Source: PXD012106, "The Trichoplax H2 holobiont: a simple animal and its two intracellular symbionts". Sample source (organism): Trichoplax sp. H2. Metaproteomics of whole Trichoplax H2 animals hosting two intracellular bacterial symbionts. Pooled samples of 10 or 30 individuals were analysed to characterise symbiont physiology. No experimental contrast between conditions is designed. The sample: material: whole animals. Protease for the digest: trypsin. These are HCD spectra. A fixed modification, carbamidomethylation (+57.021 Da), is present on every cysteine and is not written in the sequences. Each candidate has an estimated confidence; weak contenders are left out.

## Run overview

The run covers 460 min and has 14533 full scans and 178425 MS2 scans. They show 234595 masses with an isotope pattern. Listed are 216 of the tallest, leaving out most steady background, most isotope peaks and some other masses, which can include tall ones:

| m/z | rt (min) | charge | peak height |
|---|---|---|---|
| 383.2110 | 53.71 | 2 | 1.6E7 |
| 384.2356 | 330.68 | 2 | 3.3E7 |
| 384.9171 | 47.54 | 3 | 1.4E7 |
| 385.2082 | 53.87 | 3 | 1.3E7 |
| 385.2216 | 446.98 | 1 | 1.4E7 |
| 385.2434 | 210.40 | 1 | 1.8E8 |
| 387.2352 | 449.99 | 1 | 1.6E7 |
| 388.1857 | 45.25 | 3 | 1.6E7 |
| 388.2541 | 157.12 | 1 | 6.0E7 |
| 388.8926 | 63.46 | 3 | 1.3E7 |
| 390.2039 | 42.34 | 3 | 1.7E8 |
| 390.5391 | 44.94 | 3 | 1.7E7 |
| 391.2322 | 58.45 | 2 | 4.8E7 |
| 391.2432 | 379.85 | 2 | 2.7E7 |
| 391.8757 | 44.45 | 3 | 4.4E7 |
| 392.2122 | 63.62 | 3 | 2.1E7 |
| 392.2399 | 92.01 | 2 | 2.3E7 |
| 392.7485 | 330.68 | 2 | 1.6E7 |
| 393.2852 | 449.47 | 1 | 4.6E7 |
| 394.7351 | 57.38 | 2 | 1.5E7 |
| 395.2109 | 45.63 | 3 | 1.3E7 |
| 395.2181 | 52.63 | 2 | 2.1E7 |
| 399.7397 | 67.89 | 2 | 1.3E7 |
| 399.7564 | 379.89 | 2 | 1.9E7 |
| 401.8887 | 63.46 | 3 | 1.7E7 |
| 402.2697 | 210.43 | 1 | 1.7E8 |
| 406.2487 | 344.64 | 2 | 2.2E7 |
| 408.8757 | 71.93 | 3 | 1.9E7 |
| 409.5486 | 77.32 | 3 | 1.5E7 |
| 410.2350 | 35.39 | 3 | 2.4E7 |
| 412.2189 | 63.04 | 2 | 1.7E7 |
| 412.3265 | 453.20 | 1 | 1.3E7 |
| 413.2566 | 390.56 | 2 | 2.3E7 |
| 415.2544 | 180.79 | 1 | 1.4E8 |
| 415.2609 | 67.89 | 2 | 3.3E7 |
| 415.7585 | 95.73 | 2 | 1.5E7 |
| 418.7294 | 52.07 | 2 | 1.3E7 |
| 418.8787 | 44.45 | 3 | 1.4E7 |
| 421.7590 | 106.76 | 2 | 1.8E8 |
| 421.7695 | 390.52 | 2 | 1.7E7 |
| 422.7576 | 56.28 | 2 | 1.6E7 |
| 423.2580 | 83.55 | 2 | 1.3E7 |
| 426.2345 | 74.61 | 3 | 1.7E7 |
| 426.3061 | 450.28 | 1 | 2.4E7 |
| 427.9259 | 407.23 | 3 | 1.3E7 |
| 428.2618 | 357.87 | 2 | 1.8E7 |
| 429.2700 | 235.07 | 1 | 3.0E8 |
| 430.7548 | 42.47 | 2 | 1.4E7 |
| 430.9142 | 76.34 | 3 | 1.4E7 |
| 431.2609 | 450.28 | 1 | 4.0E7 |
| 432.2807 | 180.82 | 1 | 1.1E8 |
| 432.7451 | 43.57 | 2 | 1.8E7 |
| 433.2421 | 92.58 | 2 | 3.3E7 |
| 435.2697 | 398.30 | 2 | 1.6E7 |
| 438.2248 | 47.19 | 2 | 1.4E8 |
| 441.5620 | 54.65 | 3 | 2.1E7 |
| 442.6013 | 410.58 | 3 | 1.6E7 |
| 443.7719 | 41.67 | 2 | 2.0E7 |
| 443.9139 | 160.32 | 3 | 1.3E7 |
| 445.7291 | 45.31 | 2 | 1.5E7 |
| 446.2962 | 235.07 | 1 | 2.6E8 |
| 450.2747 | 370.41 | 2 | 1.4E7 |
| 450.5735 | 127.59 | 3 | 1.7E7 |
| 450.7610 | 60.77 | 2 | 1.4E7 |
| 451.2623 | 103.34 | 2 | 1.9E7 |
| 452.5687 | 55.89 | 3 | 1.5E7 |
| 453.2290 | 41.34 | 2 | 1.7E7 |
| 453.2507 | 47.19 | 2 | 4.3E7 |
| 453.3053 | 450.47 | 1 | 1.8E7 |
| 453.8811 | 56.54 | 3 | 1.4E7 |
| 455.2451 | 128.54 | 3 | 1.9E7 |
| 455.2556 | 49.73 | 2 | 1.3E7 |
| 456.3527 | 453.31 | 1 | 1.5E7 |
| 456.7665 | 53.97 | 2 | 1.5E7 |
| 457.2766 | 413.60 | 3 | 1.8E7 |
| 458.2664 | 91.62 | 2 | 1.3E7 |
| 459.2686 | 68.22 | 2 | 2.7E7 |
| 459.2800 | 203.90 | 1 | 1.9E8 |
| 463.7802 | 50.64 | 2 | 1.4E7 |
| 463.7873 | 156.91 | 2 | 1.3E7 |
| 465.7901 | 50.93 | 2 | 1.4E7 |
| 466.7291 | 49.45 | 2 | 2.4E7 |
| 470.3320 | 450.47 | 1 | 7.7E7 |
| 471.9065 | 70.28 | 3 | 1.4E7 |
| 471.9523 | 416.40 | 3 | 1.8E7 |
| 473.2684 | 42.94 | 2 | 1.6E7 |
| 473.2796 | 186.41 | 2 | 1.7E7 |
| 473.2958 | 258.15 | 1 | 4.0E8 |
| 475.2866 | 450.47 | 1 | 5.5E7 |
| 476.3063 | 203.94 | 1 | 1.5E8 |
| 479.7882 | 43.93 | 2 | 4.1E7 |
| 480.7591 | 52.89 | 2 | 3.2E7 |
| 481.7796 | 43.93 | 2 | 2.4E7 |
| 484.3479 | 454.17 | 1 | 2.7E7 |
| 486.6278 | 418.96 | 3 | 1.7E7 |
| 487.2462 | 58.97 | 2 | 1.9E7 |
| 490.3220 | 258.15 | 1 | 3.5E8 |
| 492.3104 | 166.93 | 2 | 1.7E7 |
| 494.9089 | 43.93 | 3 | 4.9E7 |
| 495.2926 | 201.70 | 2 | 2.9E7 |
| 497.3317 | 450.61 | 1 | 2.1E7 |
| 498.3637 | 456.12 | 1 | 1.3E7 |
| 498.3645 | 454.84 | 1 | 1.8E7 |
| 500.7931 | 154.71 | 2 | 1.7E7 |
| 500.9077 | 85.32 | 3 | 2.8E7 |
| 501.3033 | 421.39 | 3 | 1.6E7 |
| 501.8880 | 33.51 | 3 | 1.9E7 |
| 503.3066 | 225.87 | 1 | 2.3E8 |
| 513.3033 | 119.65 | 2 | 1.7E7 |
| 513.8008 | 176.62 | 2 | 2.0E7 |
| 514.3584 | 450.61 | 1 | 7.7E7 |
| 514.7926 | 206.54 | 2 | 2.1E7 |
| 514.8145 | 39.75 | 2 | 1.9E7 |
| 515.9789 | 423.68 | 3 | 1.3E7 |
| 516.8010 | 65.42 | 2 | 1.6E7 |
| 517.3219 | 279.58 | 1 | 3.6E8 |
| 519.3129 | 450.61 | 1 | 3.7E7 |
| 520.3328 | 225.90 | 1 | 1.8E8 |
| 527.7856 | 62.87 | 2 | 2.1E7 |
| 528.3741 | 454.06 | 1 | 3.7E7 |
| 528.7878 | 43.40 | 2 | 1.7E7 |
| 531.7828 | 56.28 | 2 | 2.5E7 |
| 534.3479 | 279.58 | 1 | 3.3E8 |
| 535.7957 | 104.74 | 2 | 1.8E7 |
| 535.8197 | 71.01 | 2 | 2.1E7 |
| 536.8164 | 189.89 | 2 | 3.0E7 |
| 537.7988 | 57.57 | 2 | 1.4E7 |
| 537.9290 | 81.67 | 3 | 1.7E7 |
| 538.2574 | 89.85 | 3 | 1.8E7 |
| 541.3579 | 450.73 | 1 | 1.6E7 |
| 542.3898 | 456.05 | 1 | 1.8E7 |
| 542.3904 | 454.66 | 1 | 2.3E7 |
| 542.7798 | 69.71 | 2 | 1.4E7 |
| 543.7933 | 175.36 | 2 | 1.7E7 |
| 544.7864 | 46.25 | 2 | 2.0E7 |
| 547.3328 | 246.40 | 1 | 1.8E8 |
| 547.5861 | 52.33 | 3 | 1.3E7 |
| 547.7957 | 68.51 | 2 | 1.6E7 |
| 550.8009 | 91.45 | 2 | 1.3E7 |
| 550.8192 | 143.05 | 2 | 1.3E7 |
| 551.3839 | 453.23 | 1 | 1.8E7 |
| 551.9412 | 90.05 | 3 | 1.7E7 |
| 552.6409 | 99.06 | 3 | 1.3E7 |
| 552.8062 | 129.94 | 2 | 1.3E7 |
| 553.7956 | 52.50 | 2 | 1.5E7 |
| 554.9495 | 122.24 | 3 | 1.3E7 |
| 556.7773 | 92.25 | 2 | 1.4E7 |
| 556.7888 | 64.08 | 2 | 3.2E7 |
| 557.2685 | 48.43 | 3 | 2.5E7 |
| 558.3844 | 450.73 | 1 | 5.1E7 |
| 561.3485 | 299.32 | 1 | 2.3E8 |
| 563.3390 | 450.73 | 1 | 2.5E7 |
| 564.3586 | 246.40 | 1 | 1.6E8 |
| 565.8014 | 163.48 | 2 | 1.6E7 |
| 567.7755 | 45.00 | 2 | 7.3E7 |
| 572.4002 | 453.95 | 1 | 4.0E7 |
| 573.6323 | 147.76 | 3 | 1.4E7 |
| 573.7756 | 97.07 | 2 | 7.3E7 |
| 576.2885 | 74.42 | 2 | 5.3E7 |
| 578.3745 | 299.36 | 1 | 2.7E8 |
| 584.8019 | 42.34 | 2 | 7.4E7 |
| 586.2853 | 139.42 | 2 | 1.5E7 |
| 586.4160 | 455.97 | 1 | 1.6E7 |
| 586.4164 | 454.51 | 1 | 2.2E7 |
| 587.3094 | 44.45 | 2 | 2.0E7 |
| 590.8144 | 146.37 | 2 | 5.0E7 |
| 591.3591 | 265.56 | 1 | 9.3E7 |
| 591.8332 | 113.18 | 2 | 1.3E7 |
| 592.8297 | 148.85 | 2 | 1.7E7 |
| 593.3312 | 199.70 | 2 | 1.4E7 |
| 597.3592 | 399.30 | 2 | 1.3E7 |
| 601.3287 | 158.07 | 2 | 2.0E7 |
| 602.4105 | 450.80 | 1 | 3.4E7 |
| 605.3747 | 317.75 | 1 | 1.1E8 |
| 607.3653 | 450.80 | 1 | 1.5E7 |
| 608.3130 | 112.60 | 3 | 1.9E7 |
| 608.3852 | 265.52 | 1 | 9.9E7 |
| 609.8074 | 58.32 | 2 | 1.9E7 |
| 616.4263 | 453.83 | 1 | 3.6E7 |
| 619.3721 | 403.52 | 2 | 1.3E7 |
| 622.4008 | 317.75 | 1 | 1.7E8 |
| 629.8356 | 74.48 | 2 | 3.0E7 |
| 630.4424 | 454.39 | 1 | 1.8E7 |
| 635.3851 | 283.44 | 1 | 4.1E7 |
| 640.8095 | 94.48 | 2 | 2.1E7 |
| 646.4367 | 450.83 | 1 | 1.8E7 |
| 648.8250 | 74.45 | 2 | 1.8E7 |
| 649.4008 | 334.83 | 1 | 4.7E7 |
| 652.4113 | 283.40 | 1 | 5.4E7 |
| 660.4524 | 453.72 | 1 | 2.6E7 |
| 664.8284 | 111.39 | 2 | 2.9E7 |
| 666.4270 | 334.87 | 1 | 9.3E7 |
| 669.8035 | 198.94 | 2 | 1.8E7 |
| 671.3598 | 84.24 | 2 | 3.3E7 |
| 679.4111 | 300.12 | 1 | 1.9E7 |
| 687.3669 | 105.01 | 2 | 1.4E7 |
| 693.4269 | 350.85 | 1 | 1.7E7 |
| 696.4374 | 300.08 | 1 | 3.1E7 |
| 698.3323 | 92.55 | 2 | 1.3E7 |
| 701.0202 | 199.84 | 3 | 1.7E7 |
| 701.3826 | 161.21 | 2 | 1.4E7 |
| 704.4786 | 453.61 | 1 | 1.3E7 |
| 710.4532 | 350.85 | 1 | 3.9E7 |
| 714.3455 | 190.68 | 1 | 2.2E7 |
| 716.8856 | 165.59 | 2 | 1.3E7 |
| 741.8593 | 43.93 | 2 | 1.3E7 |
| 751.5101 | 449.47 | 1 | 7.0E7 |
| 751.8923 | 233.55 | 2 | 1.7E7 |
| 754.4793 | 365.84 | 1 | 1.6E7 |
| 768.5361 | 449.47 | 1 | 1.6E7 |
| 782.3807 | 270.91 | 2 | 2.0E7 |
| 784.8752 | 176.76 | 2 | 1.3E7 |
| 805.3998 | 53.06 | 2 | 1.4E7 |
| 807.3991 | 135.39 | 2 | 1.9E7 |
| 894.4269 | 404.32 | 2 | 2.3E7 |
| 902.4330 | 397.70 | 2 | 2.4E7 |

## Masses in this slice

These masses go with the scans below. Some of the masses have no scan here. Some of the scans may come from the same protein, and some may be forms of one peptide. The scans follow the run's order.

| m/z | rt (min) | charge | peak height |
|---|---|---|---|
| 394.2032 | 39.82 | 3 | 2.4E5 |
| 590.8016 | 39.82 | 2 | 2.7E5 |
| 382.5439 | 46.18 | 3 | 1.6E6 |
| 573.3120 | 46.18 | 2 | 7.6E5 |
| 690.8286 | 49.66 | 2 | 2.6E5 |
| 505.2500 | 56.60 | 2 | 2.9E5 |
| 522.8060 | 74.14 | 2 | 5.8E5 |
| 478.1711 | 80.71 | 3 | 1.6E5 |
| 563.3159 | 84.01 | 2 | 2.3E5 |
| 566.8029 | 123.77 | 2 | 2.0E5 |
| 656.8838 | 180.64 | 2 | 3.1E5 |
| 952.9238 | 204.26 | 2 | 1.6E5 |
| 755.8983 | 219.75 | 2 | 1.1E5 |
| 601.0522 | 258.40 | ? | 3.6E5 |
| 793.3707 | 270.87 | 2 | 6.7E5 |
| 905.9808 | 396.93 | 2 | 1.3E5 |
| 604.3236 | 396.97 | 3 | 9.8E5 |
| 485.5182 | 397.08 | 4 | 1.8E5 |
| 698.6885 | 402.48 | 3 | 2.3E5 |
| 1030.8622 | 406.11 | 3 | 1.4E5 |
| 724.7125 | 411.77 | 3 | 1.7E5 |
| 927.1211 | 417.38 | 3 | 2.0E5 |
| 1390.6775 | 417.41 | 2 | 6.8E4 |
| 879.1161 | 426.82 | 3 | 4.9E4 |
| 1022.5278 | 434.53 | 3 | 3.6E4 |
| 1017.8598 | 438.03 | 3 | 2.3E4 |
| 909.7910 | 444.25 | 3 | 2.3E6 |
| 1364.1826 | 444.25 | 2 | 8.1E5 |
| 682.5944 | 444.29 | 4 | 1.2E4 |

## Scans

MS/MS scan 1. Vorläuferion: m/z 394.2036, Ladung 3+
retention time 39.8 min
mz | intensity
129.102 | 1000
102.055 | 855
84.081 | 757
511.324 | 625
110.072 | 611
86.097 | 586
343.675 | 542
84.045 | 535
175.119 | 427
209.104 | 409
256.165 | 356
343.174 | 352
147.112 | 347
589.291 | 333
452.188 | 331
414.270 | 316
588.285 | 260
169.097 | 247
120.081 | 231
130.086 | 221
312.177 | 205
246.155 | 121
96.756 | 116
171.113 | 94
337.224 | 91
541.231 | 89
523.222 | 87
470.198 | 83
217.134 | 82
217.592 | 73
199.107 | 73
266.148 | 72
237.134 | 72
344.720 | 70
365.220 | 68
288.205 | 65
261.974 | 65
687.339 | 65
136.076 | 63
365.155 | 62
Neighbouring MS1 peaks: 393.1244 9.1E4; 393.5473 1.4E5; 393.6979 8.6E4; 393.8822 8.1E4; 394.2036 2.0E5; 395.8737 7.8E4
Possible sequences:
1) HASSSAEPPAVK (99%)
Source protein: Photolyase/cryptochrome alpha/beta domain-containing protein (TRIADDRAFT_18352, B3RK18, Trichoplax adhaerens)
Assignments:
| m/z | ion |
|---|---|
| 147.112 | y_1 |
| 414.270 | y_4 |
| 511.324 | y_5 |
| 256.165 | y_5^2 |
| 209.104 | b_2 |
| 470.198 | b_5 |
| 541.231 | b_6 |
| 129.102 | y_1-H2O |
| 130.086 | y_1-NH3 |
| 312.177 | y_6-NH3^2 |
| 365.155 | b_4-H2O |
| 452.188 | b_5-H2O |
| 523.222 | b_6-H2O |
| 266.148 | internal PPA |
| 365.220 | internal PPAV |
| 84.045 | imm. E-H2O |
| 84.081 | imm. K-NH3 |
| 102.055 | imm. E |
| 110.072 | imm. H |

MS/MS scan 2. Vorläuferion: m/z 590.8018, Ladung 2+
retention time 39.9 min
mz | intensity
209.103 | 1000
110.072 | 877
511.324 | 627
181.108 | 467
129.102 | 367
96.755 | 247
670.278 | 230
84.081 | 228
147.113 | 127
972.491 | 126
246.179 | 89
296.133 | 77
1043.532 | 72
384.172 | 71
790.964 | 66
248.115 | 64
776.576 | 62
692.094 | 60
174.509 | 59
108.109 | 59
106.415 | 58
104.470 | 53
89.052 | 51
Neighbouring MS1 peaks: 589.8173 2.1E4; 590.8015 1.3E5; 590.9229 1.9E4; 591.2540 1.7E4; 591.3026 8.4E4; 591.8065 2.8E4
The same neutral mass as scan 1, at another charge and at about the same time. Recurring here: that scan's b_2, y_1 and y_5.
Possible sequences:
1) HASSSAEPPAVK (99%)
Source protein: Photolyase/cryptochrome alpha/beta domain-containing protein (TRIADDRAFT_18352, B3RK18, Trichoplax adhaerens)
Assignments:
| m/z | ion |
|---|---|
| 147.113 | y_1 |
| 246.179 | y_2 |
| 511.324 | y_5 |
| 972.491 | y_10 |
| 1043.532 | y_11 |
| 209.103 | b_2 |
| 296.133 | b_3 |
| 670.278 | b_7 |
| 384.172 | b_8^2 |
| 129.102 | y_1-H2O |
| 181.108 | a_2 |
| 84.081 | imm. K-NH3 |
| 110.072 | imm. H |

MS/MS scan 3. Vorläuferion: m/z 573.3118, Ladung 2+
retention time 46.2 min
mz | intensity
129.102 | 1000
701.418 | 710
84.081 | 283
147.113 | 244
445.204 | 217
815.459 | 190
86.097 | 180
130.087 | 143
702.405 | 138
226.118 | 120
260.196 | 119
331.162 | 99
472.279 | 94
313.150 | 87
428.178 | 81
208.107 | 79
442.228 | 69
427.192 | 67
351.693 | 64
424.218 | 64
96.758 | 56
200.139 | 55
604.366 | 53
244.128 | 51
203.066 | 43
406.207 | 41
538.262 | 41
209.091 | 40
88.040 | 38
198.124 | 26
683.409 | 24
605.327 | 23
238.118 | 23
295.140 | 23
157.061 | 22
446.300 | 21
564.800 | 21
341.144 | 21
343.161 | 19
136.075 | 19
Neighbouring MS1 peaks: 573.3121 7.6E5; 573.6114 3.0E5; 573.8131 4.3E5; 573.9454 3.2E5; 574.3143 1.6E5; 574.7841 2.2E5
Possible sequences:
1) DSKNLNDIVK (90%)
Source protein: U4/U6 small nuclear ribonucleoprotein Prp31 (TRIADDRAFT_20768, B3RML9, Trichoplax adhaerens)
Assignments:
| m/z | ion |
|---|---|
| 147.113 | y_1 |
| 701.418 | y_6 |
| 815.459 | y_7 |
| 472.279 | y_8^2 |
| 203.066 | b_2 |
| 331.162 | b_3 |
| 445.204 | b_4 |
| 129.102 | y_1-H2O |
| 130.087 | y_1-NH3 |
| 683.409 | y_6-H2O |
| 313.150 | b_3-H2O |
| 427.192 | b_4-H2O |
| 428.178 | b_4-NH3 |
| 88.040 | a_1 |
| 564.800 | parent-NH3^2 |
| 343.161 | internal LND |
| 442.228 | internal NDIV |
| 84.081 | imm. K-NH3 |
| 86.097 | imm. L/I |

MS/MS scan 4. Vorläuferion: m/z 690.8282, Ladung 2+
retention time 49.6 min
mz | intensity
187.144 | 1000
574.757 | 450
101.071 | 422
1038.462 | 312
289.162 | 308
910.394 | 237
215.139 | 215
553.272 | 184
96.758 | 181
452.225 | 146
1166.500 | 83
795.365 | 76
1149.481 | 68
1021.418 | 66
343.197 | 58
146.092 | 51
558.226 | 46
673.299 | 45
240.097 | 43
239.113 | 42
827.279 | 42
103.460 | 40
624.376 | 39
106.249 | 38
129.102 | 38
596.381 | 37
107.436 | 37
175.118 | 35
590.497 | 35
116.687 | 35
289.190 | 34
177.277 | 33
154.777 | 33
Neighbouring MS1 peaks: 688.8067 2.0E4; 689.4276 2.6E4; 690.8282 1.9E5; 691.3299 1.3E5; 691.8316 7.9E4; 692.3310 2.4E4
Possible sequences:
1) TLQQDNQTYGGR (99%)
Source protein: U4/U6 small nuclear ribonucleoprotein Prp31 (TRIADDRAFT_20768, B3RML9, Trichoplax adhaerens)
Assignments:
| m/z | ion |
|---|---|
| 175.118 | y_1 |
| 289.162 | y_3 |
| 452.225 | y_4 |
| 553.272 | y_5 |
| 795.365 | y_7 |
| 910.394 | y_8 |
| 1038.462 | y_9 |
| 215.139 | b_2 |
| 343.197 | b_3 |
| 1021.418 | y_9-NH3 |
| 1149.481 | y_10-NH3 |
| 574.757 | y_10-H2O^2 |
| 187.144 | a_2 |
| 101.071 | imm. Q |

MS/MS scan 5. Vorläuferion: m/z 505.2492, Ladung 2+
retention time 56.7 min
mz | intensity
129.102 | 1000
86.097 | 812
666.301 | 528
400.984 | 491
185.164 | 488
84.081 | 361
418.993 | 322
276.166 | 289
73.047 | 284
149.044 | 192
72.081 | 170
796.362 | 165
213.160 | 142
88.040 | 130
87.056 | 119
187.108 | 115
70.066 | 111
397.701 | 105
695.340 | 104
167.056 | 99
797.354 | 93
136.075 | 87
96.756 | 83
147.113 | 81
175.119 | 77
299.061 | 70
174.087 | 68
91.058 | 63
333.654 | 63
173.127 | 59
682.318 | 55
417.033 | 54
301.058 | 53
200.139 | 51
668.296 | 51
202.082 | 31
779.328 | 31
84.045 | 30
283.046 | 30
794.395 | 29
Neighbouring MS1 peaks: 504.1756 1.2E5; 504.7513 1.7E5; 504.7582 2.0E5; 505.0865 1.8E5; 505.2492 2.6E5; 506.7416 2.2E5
Possible sequences: no reliable match

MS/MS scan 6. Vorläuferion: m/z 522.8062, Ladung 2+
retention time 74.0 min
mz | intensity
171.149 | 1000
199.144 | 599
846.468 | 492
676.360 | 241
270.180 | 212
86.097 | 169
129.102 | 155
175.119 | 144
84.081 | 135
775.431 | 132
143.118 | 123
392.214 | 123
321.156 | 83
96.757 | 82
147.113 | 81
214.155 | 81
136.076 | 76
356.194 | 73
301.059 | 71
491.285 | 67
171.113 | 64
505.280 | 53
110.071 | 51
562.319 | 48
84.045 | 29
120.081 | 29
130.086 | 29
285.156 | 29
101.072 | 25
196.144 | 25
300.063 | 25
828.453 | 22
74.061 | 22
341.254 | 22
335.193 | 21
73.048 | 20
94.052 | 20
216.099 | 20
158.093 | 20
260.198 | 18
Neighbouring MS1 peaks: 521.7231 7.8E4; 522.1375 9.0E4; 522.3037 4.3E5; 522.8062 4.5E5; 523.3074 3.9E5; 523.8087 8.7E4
Possible sequences:
1) VVAVNAVGTSK (99%)
Source protein: Uncharacterized protein (TRIADDRAFT_4136, B3SCK9, Trichoplax adhaerens)
Assignments:
| m/z | ion |
|---|---|
| 147.113 | y_1 |
| 335.193 | y_3 |
| 392.214 | y_4 |
| 491.285 | y_5 |
| 562.319 | y_6 |
| 676.360 | y_7 |
| 775.431 | y_8 |
| 846.468 | y_9 |
| 199.144 | b_2 |
| 270.180 | b_3 |
| 129.102 | y_1-H2O |
| 130.086 | y_1-NH3 |
| 828.453 | y_9-H2O |
| 171.149 | a_2 |
| 143.118 | internal VA-CO |
| 171.113 | internal VA |
| 285.156 | internal AVN |
| 356.194 | internal AVNA |
| 74.061 | imm. T |
| 84.081 | imm. K-NH3 |

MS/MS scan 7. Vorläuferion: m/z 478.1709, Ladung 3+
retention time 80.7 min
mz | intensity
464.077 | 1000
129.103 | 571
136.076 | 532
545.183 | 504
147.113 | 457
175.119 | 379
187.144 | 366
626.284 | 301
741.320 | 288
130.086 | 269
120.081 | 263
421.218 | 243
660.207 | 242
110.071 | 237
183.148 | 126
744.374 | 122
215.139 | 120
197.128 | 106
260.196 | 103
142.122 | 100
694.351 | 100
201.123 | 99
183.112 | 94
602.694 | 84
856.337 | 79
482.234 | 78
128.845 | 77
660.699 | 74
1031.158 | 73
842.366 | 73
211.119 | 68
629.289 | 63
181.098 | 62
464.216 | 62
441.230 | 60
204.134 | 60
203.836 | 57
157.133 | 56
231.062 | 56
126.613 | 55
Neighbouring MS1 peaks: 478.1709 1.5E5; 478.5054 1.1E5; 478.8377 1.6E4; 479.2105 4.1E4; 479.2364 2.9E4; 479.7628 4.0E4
Possible sequences: no confident match

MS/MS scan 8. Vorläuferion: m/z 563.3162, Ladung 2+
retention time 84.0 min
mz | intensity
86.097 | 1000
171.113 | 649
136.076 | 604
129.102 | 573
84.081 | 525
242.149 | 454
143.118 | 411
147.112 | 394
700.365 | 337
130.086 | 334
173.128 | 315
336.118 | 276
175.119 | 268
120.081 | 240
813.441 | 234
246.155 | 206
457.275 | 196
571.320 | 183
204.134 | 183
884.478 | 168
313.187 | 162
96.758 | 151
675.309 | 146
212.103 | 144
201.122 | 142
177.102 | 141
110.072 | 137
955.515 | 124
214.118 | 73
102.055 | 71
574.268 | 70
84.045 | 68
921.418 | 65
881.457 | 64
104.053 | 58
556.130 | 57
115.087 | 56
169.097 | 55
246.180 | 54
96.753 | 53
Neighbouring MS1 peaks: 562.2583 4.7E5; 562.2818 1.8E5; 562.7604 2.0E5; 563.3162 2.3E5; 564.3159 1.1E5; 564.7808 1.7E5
Possible sequences:
1) VAAAIENPNVK (99%)
Source protein: Uncharacterized protein (TRIADDRAFT_54797, B3RT11, Trichoplax adhaerens)
Assignments:
| m/z | ion |
|---|---|
| 147.112 | y_1 |
| 246.180 | y_2 |
| 457.275 | y_4 |
| 571.320 | y_5 |
| 700.365 | y_6 |
| 813.441 | y_7 |
| 884.478 | y_8 |
| 955.515 | y_9 |
| 171.113 | b_2 |
| 242.149 | b_3 |
| 313.187 | b_4 |
| 129.102 | y_1-H2O |
| 130.086 | y_1-NH3 |
| 143.118 | a_2 |
| 212.103 | internal NP |
| 214.118 | internal NV |
| 84.045 | imm. E-H2O |
| 84.081 | imm. K-NH3 |
| 86.097 | imm. L/I |
| 102.055 | imm. E |

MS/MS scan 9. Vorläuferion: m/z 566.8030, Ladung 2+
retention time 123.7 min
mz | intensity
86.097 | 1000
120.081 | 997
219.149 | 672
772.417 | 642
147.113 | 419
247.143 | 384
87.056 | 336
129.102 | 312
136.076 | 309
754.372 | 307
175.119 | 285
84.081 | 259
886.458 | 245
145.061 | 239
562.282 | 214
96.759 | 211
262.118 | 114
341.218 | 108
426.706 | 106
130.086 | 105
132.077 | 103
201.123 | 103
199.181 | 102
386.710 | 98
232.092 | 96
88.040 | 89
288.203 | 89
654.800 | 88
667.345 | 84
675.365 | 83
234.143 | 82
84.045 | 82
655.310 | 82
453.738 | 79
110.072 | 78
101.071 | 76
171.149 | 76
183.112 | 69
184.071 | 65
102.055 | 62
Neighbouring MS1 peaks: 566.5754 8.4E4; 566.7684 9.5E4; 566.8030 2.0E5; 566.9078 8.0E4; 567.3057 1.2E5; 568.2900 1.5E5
Possible sequences:
1) VFNPITQGEK (99%)
Source protein: Photolyase/cryptochrome alpha/beta domain-containing protein (TRIADDRAFT_18352, B3RK18, Trichoplax adhaerens)
Assignments:
| m/z | ion |
|---|---|
| 147.113 | y_1 |
| 562.282 | y_5 |
| 675.365 | y_6 |
| 772.417 | y_7 |
| 386.710 | y_7^2 |
| 886.458 | y_8 |
| 247.143 | b_2 |
| 129.102 | y_1-H2O |
| 130.086 | y_1-NH3 |
| 219.149 | a_2 |
| 262.118 | internal FN |
| 84.045 | imm. E-H2O |
| 84.081 | imm. K-NH3 |
| 86.097 | imm. L/I |
| 87.056 | imm. N |
| 101.071 | imm. Q |
| 102.055 | imm. E |
| 120.081 | imm. F |

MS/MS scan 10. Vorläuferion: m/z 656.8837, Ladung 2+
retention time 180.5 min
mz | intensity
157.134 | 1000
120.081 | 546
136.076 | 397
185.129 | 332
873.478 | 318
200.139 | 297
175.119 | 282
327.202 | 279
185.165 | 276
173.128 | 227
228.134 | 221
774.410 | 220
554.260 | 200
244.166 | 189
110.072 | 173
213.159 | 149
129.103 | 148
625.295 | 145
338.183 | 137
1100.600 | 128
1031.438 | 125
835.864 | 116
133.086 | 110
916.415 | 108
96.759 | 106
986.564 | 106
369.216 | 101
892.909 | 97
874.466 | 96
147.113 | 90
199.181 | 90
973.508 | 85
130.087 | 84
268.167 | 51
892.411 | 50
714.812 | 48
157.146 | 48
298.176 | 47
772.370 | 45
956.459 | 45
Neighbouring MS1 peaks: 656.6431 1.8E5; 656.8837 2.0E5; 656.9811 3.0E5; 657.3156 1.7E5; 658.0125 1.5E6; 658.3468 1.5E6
Possible sequences:
1) VLNIVQEQITR (99%)
Source protein: ELMO domain-containing protein (TRIADDRAFT_55703, B3RVM3, Trichoplax adhaerens)
Assignments:
| m/z | ion |
|---|---|
| 175.119 | y_1 |
| 774.410 | y_6 |
| 873.478 | y_7 |
| 986.564 | y_8 |
| 1100.600 | y_9 |
| 213.159 | b_2 |
| 327.202 | b_3 |
| 185.165 | a_2 |

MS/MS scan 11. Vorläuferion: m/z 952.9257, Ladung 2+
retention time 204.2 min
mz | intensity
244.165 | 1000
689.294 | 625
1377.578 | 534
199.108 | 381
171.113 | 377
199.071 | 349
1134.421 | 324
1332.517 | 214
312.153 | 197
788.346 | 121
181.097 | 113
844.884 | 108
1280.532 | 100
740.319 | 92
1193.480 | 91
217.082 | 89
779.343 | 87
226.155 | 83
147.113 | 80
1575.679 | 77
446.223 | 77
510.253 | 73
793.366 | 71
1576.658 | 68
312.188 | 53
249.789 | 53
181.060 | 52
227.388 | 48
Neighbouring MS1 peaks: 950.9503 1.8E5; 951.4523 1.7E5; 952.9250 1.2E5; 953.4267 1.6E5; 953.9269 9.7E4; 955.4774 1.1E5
Possible sequences:
1) ESLPTPSDDADSLMSDPK (90%)
Source protein: Glutathione peroxidase (TRIADDRAFT_63884, B3RVW7, Trichoplax adhaerens)
Assignments:
| m/z | ion |
|---|---|
| 147.113 | y_1 |
| 244.165 | y_2 |
| 446.223 | y_4 |
| 1280.532 | y_12 |
| 1377.578 | y_13 |
| 689.294 | y_13^2 |
| 1575.679 | y_15 |
| 788.346 | y_15^2 |
| 844.884 | y_16^2 |
| 217.082 | b_2 |
| 226.155 | y_2-H2O |
| 779.343 | y_15-H2O^2 |
| 199.071 | b_2-H2O |
| 312.153 | b_3-H2O |
| 510.253 | b_5-H2O |
| 171.113 | internal PT-CO |
| 181.097 | internal PT-H2O |
| 199.108 | internal PT |

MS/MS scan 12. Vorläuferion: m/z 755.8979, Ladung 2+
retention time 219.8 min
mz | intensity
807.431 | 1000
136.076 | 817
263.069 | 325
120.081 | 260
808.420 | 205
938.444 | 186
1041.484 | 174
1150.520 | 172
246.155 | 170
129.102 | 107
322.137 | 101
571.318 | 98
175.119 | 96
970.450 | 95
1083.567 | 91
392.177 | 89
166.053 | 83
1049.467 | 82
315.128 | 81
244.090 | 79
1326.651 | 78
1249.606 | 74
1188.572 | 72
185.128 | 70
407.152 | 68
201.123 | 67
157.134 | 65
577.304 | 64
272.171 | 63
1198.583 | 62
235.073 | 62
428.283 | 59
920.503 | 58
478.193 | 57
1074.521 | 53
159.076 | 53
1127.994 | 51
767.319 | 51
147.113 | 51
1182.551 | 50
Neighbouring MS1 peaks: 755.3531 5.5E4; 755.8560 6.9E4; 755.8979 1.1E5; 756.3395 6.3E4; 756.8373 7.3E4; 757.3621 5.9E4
Possible sequences:
1) IAQDYIPVSTTFR (90%)
Source protein: Uncharacterized protein (TRIADDRAFT_4136, B3SCK9, Trichoplax adhaerens)
Assignments:
| m/z | ion |
|---|---|
| 175.119 | y_1 |
| 807.431 | y_7 |
| 920.503 | y_8 |
| 1083.567 | y_9 |
| 1198.583 | y_10 |
| 1326.651 | y_11 |
| 185.128 | b_2 |
| 157.134 | a_2 |
| 244.090 | internal QD |
| 315.128 | internal AQD |
| 392.177 | internal DYI |
| 407.152 | internal QDY |
| 120.081 | imm. F |
| 136.076 | imm. Y |
Further peaks fit a co-eluting peptide: TGYFAYTEASFPR/2 at m/z 755.36, with b_2 159.076, y_2 272.171, b_3 322.137, y_5 577.304, y_8 970.450, y_9 1041.484

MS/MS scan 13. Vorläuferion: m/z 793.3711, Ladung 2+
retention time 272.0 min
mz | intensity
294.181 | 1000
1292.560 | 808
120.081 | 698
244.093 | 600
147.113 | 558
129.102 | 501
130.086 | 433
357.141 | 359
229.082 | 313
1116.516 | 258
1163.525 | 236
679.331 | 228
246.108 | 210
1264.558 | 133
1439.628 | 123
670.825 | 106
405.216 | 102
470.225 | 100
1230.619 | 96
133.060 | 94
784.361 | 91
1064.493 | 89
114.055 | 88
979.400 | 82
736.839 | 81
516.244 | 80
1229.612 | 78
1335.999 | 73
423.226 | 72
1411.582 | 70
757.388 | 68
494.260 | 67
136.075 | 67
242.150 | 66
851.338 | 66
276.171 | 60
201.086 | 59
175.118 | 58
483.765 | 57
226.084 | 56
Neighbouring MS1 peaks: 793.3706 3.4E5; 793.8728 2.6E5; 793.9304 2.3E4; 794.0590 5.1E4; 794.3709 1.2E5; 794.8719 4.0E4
Possible sequences: no reliable match

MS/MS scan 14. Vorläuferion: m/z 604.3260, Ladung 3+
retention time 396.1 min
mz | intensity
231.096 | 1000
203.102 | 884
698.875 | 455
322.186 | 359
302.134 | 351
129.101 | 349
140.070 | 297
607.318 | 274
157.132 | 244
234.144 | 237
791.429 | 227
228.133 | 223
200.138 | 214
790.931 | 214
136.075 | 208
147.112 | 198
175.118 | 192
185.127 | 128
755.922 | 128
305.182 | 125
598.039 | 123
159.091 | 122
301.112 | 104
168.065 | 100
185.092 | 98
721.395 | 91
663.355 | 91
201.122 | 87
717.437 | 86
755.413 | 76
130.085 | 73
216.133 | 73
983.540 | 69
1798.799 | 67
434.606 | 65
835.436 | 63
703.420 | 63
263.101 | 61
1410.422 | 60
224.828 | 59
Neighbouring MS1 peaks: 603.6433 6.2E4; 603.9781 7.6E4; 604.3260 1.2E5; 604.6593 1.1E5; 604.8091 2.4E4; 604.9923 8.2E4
Possible sequences:
1) TEAIANDIEHLLSVASK (99%)
Source protein: Glutathione peroxidase (TRIADDRAFT_63884, B3RVW7, Trichoplax adhaerens)
Assignments:
| m/z | ion |
|---|---|
| 147.112 | y_1 |
| 234.144 | y_2 |
| 305.182 | y_3 |
| 983.540 | y_9 |
| 663.355 | y_12^2 |
| 698.875 | y_13^2 |
| 755.413 | y_14^2 |
| 790.931 | y_15^2 |
| 231.096 | b_2 |
| 302.134 | b_3 |
| 129.101 | y_1-H2O |
| 130.085 | y_1-NH3 |
| 216.133 | y_2-H2O |
| 203.102 | a_2 |
| 157.132 | internal AI-CO |
| 185.127 | internal AI |
| 201.122 | internal LS |
| 301.112 | internal AND |
| 791.429 | y_15^2+i |

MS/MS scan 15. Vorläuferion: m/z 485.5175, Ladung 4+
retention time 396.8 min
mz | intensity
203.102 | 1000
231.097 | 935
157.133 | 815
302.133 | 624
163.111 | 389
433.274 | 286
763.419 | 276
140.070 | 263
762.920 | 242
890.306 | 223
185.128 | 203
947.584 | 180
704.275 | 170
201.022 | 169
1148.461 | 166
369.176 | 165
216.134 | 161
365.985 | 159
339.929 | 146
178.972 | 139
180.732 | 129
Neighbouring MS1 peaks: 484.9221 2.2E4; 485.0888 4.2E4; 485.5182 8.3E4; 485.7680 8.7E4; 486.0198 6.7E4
Against scan 14, this peptide measures about 128.08 Da heavier. Shared peaks include scan 14's b_2 and b_3. Moved by the same mass, divided by the ion's charge: that scan's y_3 to 433.274 (y_4 here), y_13^2 to 762.920 (y_14^2 here).
Possible sequences:
1) TEAIANDIEHLLSVASKK (60%)
Source protein: Glutathione peroxidase (TRIADDRAFT_63884, B3RVW7, Trichoplax adhaerens), if the peptide is right
Assignments:
| m/z | ion |
|---|---|
| 433.274 | y_4 |
| 762.920 | y_14^2 |
| 231.097 | b_2 |
| 302.133 | b_3 |
| 203.102 | a_2 |
| 157.133 | internal AI-CO |
| 185.128 | internal AI |
| 216.134 | internal SK |
| 763.419 | y_14^2+i |

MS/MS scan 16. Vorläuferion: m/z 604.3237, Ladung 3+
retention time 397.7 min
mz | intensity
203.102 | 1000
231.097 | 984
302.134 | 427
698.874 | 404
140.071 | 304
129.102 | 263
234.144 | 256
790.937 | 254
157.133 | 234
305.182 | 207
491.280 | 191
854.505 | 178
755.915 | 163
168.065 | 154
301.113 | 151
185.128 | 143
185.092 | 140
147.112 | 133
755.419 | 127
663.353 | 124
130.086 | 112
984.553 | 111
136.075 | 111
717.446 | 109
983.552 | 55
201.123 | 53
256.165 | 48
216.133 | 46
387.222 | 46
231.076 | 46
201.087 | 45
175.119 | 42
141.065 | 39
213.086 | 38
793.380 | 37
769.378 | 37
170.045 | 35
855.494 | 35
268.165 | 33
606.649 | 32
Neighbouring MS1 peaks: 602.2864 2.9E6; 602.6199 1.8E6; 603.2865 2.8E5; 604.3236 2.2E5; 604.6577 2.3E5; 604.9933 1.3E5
Same precursor as scan 14, but 2 min later. The peaks in common include scan 14's y_1, y_2, y_3, y_9, y_12^2, y_13^2, y_14^2 and y_15^2.
Possible sequences:
1) TEAIANDIEHLLSVASK (99%)
Source protein: Glutathione peroxidase (TRIADDRAFT_63884, B3RVW7, Trichoplax adhaerens)
Assignments:
| m/z | ion |
|---|---|
| 147.112 | y_1 |
| 234.144 | y_2 |
| 305.182 | y_3 |
| 491.280 | y_5 |
| 717.446 | y_7 |
| 854.505 | y_8 |
| 983.552 | y_9 |
| 663.353 | y_12^2 |
| 698.874 | y_13^2 |
| 755.419 | y_14^2 |
| 790.937 | y_15^2 |
| 231.097 | b_2 |
| 302.134 | b_3 |
| 129.102 | y_1-H2O |
| 130.086 | y_1-NH3 |
| 216.133 | y_2-H2O |
| 387.222 | y_4-NH3 |
| 213.086 | b_2-H2O |
| 203.102 | a_2 |
| 157.133 | internal AI-CO |
| 185.128 | internal AI |
| 201.087 | internal EA |
| 201.123 | internal LS |
| 256.165 | internal AIA |
| 301.113 | internal AND |
| 755.915 | y_14^2+i |

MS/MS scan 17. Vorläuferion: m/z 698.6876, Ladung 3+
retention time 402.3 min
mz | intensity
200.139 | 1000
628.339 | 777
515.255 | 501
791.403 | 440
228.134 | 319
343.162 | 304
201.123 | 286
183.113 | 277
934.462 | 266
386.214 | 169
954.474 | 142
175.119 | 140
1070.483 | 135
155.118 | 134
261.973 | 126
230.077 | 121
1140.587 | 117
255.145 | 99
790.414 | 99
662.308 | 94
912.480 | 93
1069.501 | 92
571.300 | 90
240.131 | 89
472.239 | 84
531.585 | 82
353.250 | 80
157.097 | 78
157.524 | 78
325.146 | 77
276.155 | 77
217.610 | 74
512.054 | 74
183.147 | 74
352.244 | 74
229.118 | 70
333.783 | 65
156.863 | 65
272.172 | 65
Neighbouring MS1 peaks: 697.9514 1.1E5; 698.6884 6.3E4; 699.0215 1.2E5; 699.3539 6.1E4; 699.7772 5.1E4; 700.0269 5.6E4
Possible sequences:
1) NLNDIVKDIDYYIENPR (99%)
Source protein: U4/U6 small nuclear ribonucleoprotein Prp31 (TRIADDRAFT_20768, B3RML9, Trichoplax adhaerens)
Assignments:
| m/z | ion |
|---|---|
| 175.119 | y_1 |
| 272.172 | y_2 |
| 386.214 | y_3 |
| 515.255 | y_4 |
| 628.339 | y_5 |
| 791.403 | y_6 |
| 954.474 | y_7 |
| 1069.501 | y_8 |
| 228.134 | b_2 |
| 912.480 | b_8 |
| 1140.587 | b_10 |
| 255.145 | y_2-NH3 |
| 325.146 | b_3-NH3 |
| 200.139 | a_2 |
| 201.123 | internal DI-CO |
| 229.118 | internal DI |
| 230.077 | internal ND |
| 343.162 | internal LND |
| 472.239 | internal KDID |

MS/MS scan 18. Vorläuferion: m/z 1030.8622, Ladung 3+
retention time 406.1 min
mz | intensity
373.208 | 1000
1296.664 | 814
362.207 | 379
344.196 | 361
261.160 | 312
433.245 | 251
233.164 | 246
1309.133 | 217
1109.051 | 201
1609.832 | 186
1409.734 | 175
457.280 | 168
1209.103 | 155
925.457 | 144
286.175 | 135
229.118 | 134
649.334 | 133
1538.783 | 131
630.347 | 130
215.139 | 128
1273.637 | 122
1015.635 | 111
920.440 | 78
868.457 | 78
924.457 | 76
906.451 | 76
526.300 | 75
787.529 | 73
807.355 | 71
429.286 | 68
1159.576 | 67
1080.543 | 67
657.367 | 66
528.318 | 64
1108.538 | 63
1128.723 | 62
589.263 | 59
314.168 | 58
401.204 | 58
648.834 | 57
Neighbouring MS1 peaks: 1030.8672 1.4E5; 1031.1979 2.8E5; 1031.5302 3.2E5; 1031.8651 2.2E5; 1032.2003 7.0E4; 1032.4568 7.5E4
Possible sequences:
1) IFTLAESLGGYESLAELPSLMTHASVPEK (90%)
Source protein: cystathionine gamma-lyase (TRIADDRAFT_36312, B3S3W7, Trichoplax adhaerens)
Assignments:
| m/z | ion |
|---|---|
| 373.208 | y_3 |
| 630.347 | y_6 |
| 868.457 | y_8 |
| 1296.664 | y_12 |
| 648.834 | y_12^2 |
| 1409.734 | y_13 |
| 1538.783 | y_14 |
| 1609.832 | y_15 |
| 1108.538 | y_21^2 |
| 261.160 | b_2 |
| 362.207 | b_3 |
| 344.196 | b_3-H2O |
| 457.280 | b_4-H2O |
| 528.318 | b_5-H2O |
| 657.367 | b_6-H2O |
| 233.164 | a_2 |
| 215.139 | internal TL |
| 286.175 | internal TLA |
| 314.168 | internal LAE |
| 401.204 | internal LAES |
| 433.245 | internal FTLA |

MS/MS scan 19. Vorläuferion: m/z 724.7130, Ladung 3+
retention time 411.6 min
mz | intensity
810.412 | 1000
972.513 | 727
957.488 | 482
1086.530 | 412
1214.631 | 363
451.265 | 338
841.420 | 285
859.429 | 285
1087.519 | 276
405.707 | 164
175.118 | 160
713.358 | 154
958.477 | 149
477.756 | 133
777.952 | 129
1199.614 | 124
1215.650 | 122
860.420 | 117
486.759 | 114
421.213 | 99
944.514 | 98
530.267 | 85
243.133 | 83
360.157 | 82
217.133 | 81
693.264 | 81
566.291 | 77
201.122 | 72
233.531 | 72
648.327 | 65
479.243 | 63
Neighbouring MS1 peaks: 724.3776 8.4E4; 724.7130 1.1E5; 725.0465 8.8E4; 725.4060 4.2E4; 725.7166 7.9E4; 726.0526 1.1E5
Possible sequences:
1) RFPELESLIEFPFDYIR selected as M+1 (99%)
Source protein: U4/U6 small nuclear ribonucleoprotein Prp31 (TRIADDRAFT_20768, B3RML9, Trichoplax adhaerens)
Assignments:
| m/z | ion |
|---|---|
| 175.118 | y_1 |
| 451.265 | y_3 |
| 566.291 | y_4 |
| 713.358 | y_5 |
| 810.412 | y_6 |
| 405.707 | y_6^2 |
| 957.488 | y_7 |
| 479.243 | y_7^2 |
| 1086.530 | y_8 |
| 1199.614 | y_9 |
| 530.267 | b_4 |
| 859.429 | b_7 |
| 972.513 | b_8 |
| 486.759 | b_8^2 |
| 1214.631 | b_10 |
| 648.327 | y_10-NH3^2 |
| 841.420 | b_7-H2O |
| 421.213 | b_7-H2O^2 |
| 477.756 | b_8-H2O^2 |
| 944.514 | a_8 |
| 201.122 | internal SL |
| 243.133 | internal EL |
| 360.157 | internal PFD |

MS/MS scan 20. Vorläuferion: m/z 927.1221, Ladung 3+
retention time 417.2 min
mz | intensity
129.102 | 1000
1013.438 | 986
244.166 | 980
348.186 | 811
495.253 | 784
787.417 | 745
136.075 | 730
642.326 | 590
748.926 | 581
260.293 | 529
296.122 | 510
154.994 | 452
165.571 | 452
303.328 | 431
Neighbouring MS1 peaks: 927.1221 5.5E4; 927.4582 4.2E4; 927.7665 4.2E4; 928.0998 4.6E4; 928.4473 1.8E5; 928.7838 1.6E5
Possible sequences:
1) DPTLDLNDEPSGLLALDNMIFFSNK (60%)
Source protein: ELMO domain-containing protein (TRIADDRAFT_55703, B3RVM3, Trichoplax adhaerens), if the peptide is right
Assignments:
| m/z | ion |
|---|---|
| 348.186 | y_3 |
| 495.253 | y_4 |
| 642.326 | y_5 |
| 1013.438 | b_9 |
| 129.102 | y_1-H2O |
| 296.122 | b_3-H2O |

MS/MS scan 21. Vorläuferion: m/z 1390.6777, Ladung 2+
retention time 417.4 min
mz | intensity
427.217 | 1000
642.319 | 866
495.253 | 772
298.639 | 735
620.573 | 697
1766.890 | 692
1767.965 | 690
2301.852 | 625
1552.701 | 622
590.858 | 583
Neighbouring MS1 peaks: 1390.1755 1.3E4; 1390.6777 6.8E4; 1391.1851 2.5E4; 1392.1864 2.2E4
Possible sequences:
1) DPTLDLNDEPSGLLALDNMIFFSNK selected as M+1 (60%)
Source protein: ELMO domain-containing protein (TRIADDRAFT_55703, B3RVM3, Trichoplax adhaerens), if the peptide is right
Assignments:
| m/z | ion |
|---|---|
| 495.253 | y_4 |
| 642.319 | y_5 |
| 1766.890 | y_16 |
| 427.217 | b_4 |

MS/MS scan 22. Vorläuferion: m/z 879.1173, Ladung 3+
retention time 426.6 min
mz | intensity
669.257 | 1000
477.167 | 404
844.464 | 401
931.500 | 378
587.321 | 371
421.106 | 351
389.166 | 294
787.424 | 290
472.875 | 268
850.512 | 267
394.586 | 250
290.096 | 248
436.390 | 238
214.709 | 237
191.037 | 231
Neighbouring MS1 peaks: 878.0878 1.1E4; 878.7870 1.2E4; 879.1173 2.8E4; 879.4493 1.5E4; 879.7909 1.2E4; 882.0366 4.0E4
Possible sequences:
1) SSDVIAEEIFN(+0.98)GLVDLSGTVANINR selected as M+1 (40%)
2) SSDVIAEEIFNGLVDLSGTVANINR selected as M+2 (20%)
Deamidation and a 13C precursor both add about 1 Da.
Source protein: ELMO domain-containing protein (TRIADDRAFT_55703, B3RVM3, Trichoplax adhaerens), if the peptide is right
Assignments for the first candidate:
| m/z | ion |
|---|---|
| 587.321 | y_5 |
| 844.464 | y_8 |
| 931.500 | y_9 |
| 290.096 | b_3 |
| 389.166 | b_4 |

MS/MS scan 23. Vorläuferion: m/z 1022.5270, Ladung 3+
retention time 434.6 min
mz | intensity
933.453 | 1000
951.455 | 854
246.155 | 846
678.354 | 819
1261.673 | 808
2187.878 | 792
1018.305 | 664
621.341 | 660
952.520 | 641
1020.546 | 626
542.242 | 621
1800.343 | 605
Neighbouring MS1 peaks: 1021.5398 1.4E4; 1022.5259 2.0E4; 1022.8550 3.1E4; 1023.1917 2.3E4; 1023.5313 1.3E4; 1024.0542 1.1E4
Possible sequences: no confident match

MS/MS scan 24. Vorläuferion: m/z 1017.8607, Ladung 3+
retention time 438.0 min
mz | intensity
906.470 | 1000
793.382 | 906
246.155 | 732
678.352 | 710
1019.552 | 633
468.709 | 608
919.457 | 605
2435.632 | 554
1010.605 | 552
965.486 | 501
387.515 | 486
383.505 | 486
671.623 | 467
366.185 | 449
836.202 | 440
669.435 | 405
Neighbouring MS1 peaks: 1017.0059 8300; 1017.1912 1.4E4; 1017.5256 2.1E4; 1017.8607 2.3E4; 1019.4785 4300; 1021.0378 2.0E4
Possible sequences:
1) MAVAFNTTVPDLENELTALILDGFIDAR selected as M+2 (60%)
Source protein: PCI domain-containing protein (TRIADDRAFT_53707, B3RPY0, Trichoplax adhaerens), if the peptide is right
Assignments:
| m/z | ion |
|---|---|
| 246.155 | y_2 |
| 678.352 | y_6 |
| 793.382 | y_7 |
| 906.470 | y_8 |
| 1019.552 | y_9 |

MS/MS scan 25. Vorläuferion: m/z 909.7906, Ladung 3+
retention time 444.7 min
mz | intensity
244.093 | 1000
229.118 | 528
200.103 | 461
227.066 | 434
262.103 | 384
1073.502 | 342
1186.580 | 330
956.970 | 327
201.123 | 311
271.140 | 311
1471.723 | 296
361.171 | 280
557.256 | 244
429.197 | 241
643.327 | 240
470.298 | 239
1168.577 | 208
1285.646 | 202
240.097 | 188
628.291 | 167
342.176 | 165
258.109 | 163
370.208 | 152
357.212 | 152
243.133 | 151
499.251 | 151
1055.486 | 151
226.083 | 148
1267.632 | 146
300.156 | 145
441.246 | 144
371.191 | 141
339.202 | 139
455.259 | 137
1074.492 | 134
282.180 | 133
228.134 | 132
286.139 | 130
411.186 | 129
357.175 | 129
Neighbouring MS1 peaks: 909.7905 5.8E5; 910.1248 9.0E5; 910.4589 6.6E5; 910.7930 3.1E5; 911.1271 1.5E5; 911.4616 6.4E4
Possible sequences:
1) LSVGIEETEDLVADLEQALAAAQVEN (90%)
Source protein: cystathionine gamma-lyase (TRIADDRAFT_36312, B3S3W7, Trichoplax adhaerens)
Assignments:
| m/z | ion |
|---|---|
| 262.103 | y_2 |
| 361.171 | y_3 |
| 201.123 | b_2 |
| 357.212 | b_4 |
| 470.298 | b_5 |
| 1073.502 | b_10 |
| 1186.580 | b_11 |
| 1285.646 | b_12 |
| 1471.723 | b_14 |
| 244.093 | y_2-H2O |
| 282.180 | b_3-H2O |
| 339.202 | b_4-H2O |
| 1055.486 | b_10-H2O |
| 1168.577 | b_11-H2O |
| 1267.632 | b_12-H2O |
| 200.103 | internal QA |
| 228.134 | internal QV |
| 229.118 | internal DL |
| 240.097 | internal EQ-H2O |
| 243.133 | internal IE |
| 258.109 | internal EQ |
| 271.140 | internal AAQ |
| 286.139 | internal VAD |
| 300.156 | internal GIE |
| 342.176 | internal AAAQ |
| 357.175 | internal QVE |
| 370.208 | internal AAQV |
| 371.191 | internal LEQ |
| 429.197 | internal GIEE |

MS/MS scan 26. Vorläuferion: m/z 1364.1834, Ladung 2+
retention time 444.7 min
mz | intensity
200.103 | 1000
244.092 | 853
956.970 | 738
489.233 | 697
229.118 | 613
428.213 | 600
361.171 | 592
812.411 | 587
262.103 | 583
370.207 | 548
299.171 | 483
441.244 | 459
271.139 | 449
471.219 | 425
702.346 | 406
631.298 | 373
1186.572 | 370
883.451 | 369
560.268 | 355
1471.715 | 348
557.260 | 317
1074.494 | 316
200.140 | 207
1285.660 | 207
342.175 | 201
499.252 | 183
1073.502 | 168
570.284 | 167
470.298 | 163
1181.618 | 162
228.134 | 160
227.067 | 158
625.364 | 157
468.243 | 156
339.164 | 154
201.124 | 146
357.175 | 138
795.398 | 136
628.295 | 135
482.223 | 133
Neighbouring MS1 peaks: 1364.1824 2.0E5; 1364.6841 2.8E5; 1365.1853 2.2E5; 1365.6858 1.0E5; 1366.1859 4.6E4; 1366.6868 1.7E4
Same neutral mass as scan 25, in a different charge state and at about the same time. The peaks in common include scan 25's b_2, b_5, b_10, b_11, b_12, b_14, y_2 and y_3.
Possible sequences:
1) LSVGIEETEDLVADLEQALAAAQVEN (90%)
Source protein: cystathionine gamma-lyase (TRIADDRAFT_36312, B3S3W7, Trichoplax adhaerens)
Assignments:
| m/z | ion |
|---|---|
| 262.103 | y_2 |
| 361.171 | y_3 |
| 489.233 | y_4 |
| 560.268 | y_5 |
| 631.298 | y_6 |
| 702.346 | y_7 |
| 201.124 | b_2 |
| 470.298 | b_5 |
| 1073.502 | b_10 |
| 1186.572 | b_11 |
| 1285.660 | b_12 |
| 1471.715 | b_14 |
| 244.092 | y_2-H2O |
| 471.219 | y_4-H2O |
| 271.139 | internal AAQ |
| 299.171 | internal AQV |
| 339.164 | internal QVE-H2O |
| 342.175 | internal AAAQ |
| 357.175 | internal QVE |
| 370.207 | internal AAQV |
| 428.213 | internal AQVE |

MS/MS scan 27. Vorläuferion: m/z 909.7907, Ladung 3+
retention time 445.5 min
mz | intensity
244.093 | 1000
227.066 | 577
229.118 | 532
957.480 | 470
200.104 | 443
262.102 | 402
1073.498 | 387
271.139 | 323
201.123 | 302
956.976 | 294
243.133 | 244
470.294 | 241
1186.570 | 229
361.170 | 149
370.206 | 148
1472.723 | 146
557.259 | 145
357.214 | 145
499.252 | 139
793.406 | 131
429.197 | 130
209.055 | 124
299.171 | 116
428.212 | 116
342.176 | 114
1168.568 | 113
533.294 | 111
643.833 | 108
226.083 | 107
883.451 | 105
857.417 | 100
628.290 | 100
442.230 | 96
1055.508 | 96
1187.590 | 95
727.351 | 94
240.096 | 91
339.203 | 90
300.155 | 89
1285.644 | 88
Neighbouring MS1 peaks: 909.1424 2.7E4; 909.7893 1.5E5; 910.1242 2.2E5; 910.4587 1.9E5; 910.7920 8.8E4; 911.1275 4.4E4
The same precursor as scan 25. Shared peaks include that scan's b_2, b_4, b_5, b_10, b_11, b_12, y_2 and y_3.
Possible sequences:
1) LSVGIEETEDLVADLEQALAAAQVEN (90%)
Source protein: cystathionine gamma-lyase (TRIADDRAFT_36312, B3S3W7, Trichoplax adhaerens)
Assignments:
| m/z | ion |
|---|---|
| 262.102 | y_2 |
| 361.170 | y_3 |
| 201.123 | b_2 |
| 357.214 | b_4 |
| 470.294 | b_5 |
| 1073.498 | b_10 |
| 1186.570 | b_11 |
| 1285.644 | b_12 |
| 244.093 | y_2-H2O |
| 339.203 | b_4-H2O |
| 1168.568 | b_11-H2O |
| 271.139 | internal AAQ |
| 299.171 | internal AQV |
| 300.155 | internal GIE |
| 342.176 | internal AAAQ |
| 370.206 | internal AAQV |
| 428.212 | internal AQVE |
| 429.197 | internal GIEE |
| 442.230 | internal LEQA |

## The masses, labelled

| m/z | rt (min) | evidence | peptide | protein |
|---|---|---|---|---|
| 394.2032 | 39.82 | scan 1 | HASSSAEPPAVK | Photolyase/cryptochrome alpha/beta domain-containing protein (B3RK18) |
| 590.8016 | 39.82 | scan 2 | HASSSAEPPAVK | Photolyase/cryptochrome alpha/beta domain-containing protein (B3RK18) |
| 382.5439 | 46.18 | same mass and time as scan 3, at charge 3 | DSKNLNDIVK | U4/U6 small nuclear ribonucleoprotein Prp31 (B3RML9) |
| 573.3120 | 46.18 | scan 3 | DSKNLNDIVK | U4/U6 small nuclear ribonucleoprotein Prp31 (B3RML9) |
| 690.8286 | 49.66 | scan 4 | TLQQDNQTYGGR | U4/U6 small nuclear ribonucleoprotein Prp31 (B3RML9) |
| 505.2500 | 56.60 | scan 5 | no label | - |
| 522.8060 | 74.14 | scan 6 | VVAVNAVGTSK | Uncharacterized protein (B3SCK9) |
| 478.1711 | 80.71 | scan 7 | no label | - |
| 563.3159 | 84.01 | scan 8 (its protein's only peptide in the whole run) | VAAAIENPNVK | Uncharacterized protein (B3RT11) (rests on one peptide) |
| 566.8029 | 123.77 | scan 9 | VFNPITQGEK | Photolyase/cryptochrome alpha/beta domain-containing protein (B3RK18) |
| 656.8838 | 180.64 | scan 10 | VLNIVQEQITR | ELMO domain-containing protein (B3RVM3) |
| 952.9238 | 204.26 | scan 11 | ESLPTPSDDADSLMSDPK | Glutathione peroxidase (B3RVW7) |
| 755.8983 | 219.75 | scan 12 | IAQDYIPVSTTFR | Uncharacterized protein (B3SCK9) |
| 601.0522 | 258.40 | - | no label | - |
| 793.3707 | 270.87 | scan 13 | no label | - |
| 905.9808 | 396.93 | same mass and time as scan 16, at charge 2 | TEAIANDIEHLLSVASK | Glutathione peroxidase (B3RVW7) |
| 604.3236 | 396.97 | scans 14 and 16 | TEAIANDIEHLLSVASK | Glutathione peroxidase (B3RVW7) |
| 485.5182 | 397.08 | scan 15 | TEAIANDIEHLLSVASKK (uncertain) | Glutathione peroxidase (B3RVW7), if the peptide is right |
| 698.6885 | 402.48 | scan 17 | NLNDIVKDIDYYIENPR | U4/U6 small nuclear ribonucleoprotein Prp31 (B3RML9) |
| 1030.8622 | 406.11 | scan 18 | IFTLAESLGGYESLAELPSLMTHASVPEK | cystathionine gamma-lyase (B3S3W7) |
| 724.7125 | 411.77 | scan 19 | RFPELESLIEFPFDYIR selected as M+1 | U4/U6 small nuclear ribonucleoprotein Prp31 (B3RML9) |
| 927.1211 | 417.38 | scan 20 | DPTLDLNDEPSGLLALDNMIFFSNK (uncertain) | ELMO domain-containing protein (B3RVM3), if the peptide is right |
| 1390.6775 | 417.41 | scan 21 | DPTLDLNDEPSGLLALDNMIFFSNK selected as M+1 (uncertain) | ELMO domain-containing protein (B3RVM3), if the peptide is right |
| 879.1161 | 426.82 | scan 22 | SSDVIAEEIFN(+0.98)GLVDLSGTVANINR selected as M+1 (only a guess) | ELMO domain-containing protein (B3RVM3), if the peptide is right |
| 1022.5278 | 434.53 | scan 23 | no label | - |
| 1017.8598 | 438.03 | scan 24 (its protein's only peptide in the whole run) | MAVAFNTTVPDLENELTALILDGFIDAR selected as M+2 (uncertain) | PCI domain-containing protein (B3RPY0), if the peptide is right (rests on one peptide) |
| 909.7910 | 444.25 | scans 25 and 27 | LSVGIEETEDLVADLEQALAAAQVEN | cystathionine gamma-lyase (B3S3W7) |
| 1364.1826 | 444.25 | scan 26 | LSVGIEETEDLVADLEQALAAAQVEN | cystathionine gamma-lyase (B3S3W7) |
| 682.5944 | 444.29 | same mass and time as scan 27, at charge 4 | LSVGIEETEDLVADLEQALAAAQVEN | cystathionine gamma-lyase (B3S3W7) |

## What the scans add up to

- Scans 1, 2 and 9: 2 peptides of Photolyase/cryptochrome alpha/beta domain-containing protein (TRIADDRAFT_18352, B3RK18, Trichoplax adhaerens). These scans cover residues 266-277 and 410-419 of its 503 residues.
- Scans 3, 4, 17 and 19: 4 peptides of U4/U6 small nuclear ribonucleoprotein Prp31 (TRIADDRAFT_20768, B3RML9, Trichoplax adhaerens). These scans cover residues 62-81, 126-142 and 427-438 of its 491 residues.
- Scans 6 and 12: 2 peptides of Uncharacterized protein (TRIADDRAFT_4136, B3SCK9, Trichoplax adhaerens). These scans cover residues 315-327 and 341-351 of its 355 residues.
- Scans 11, 14 and 16: 2 peptides of Glutathione peroxidase (TRIADDRAFT_63884, B3RVW7, Trichoplax adhaerens). These scans cover residues 87-104 and 141-157 of its 161 residues. Scan 15 may belong here too.
- Scans 18, 25, 26 and 27: 2 peptides of cystathionine gamma-lyase (TRIADDRAFT_36312, B3S3W7, Trichoplax adhaerens). These scans cover residues 323-351 and 365-390 of its 390 residues.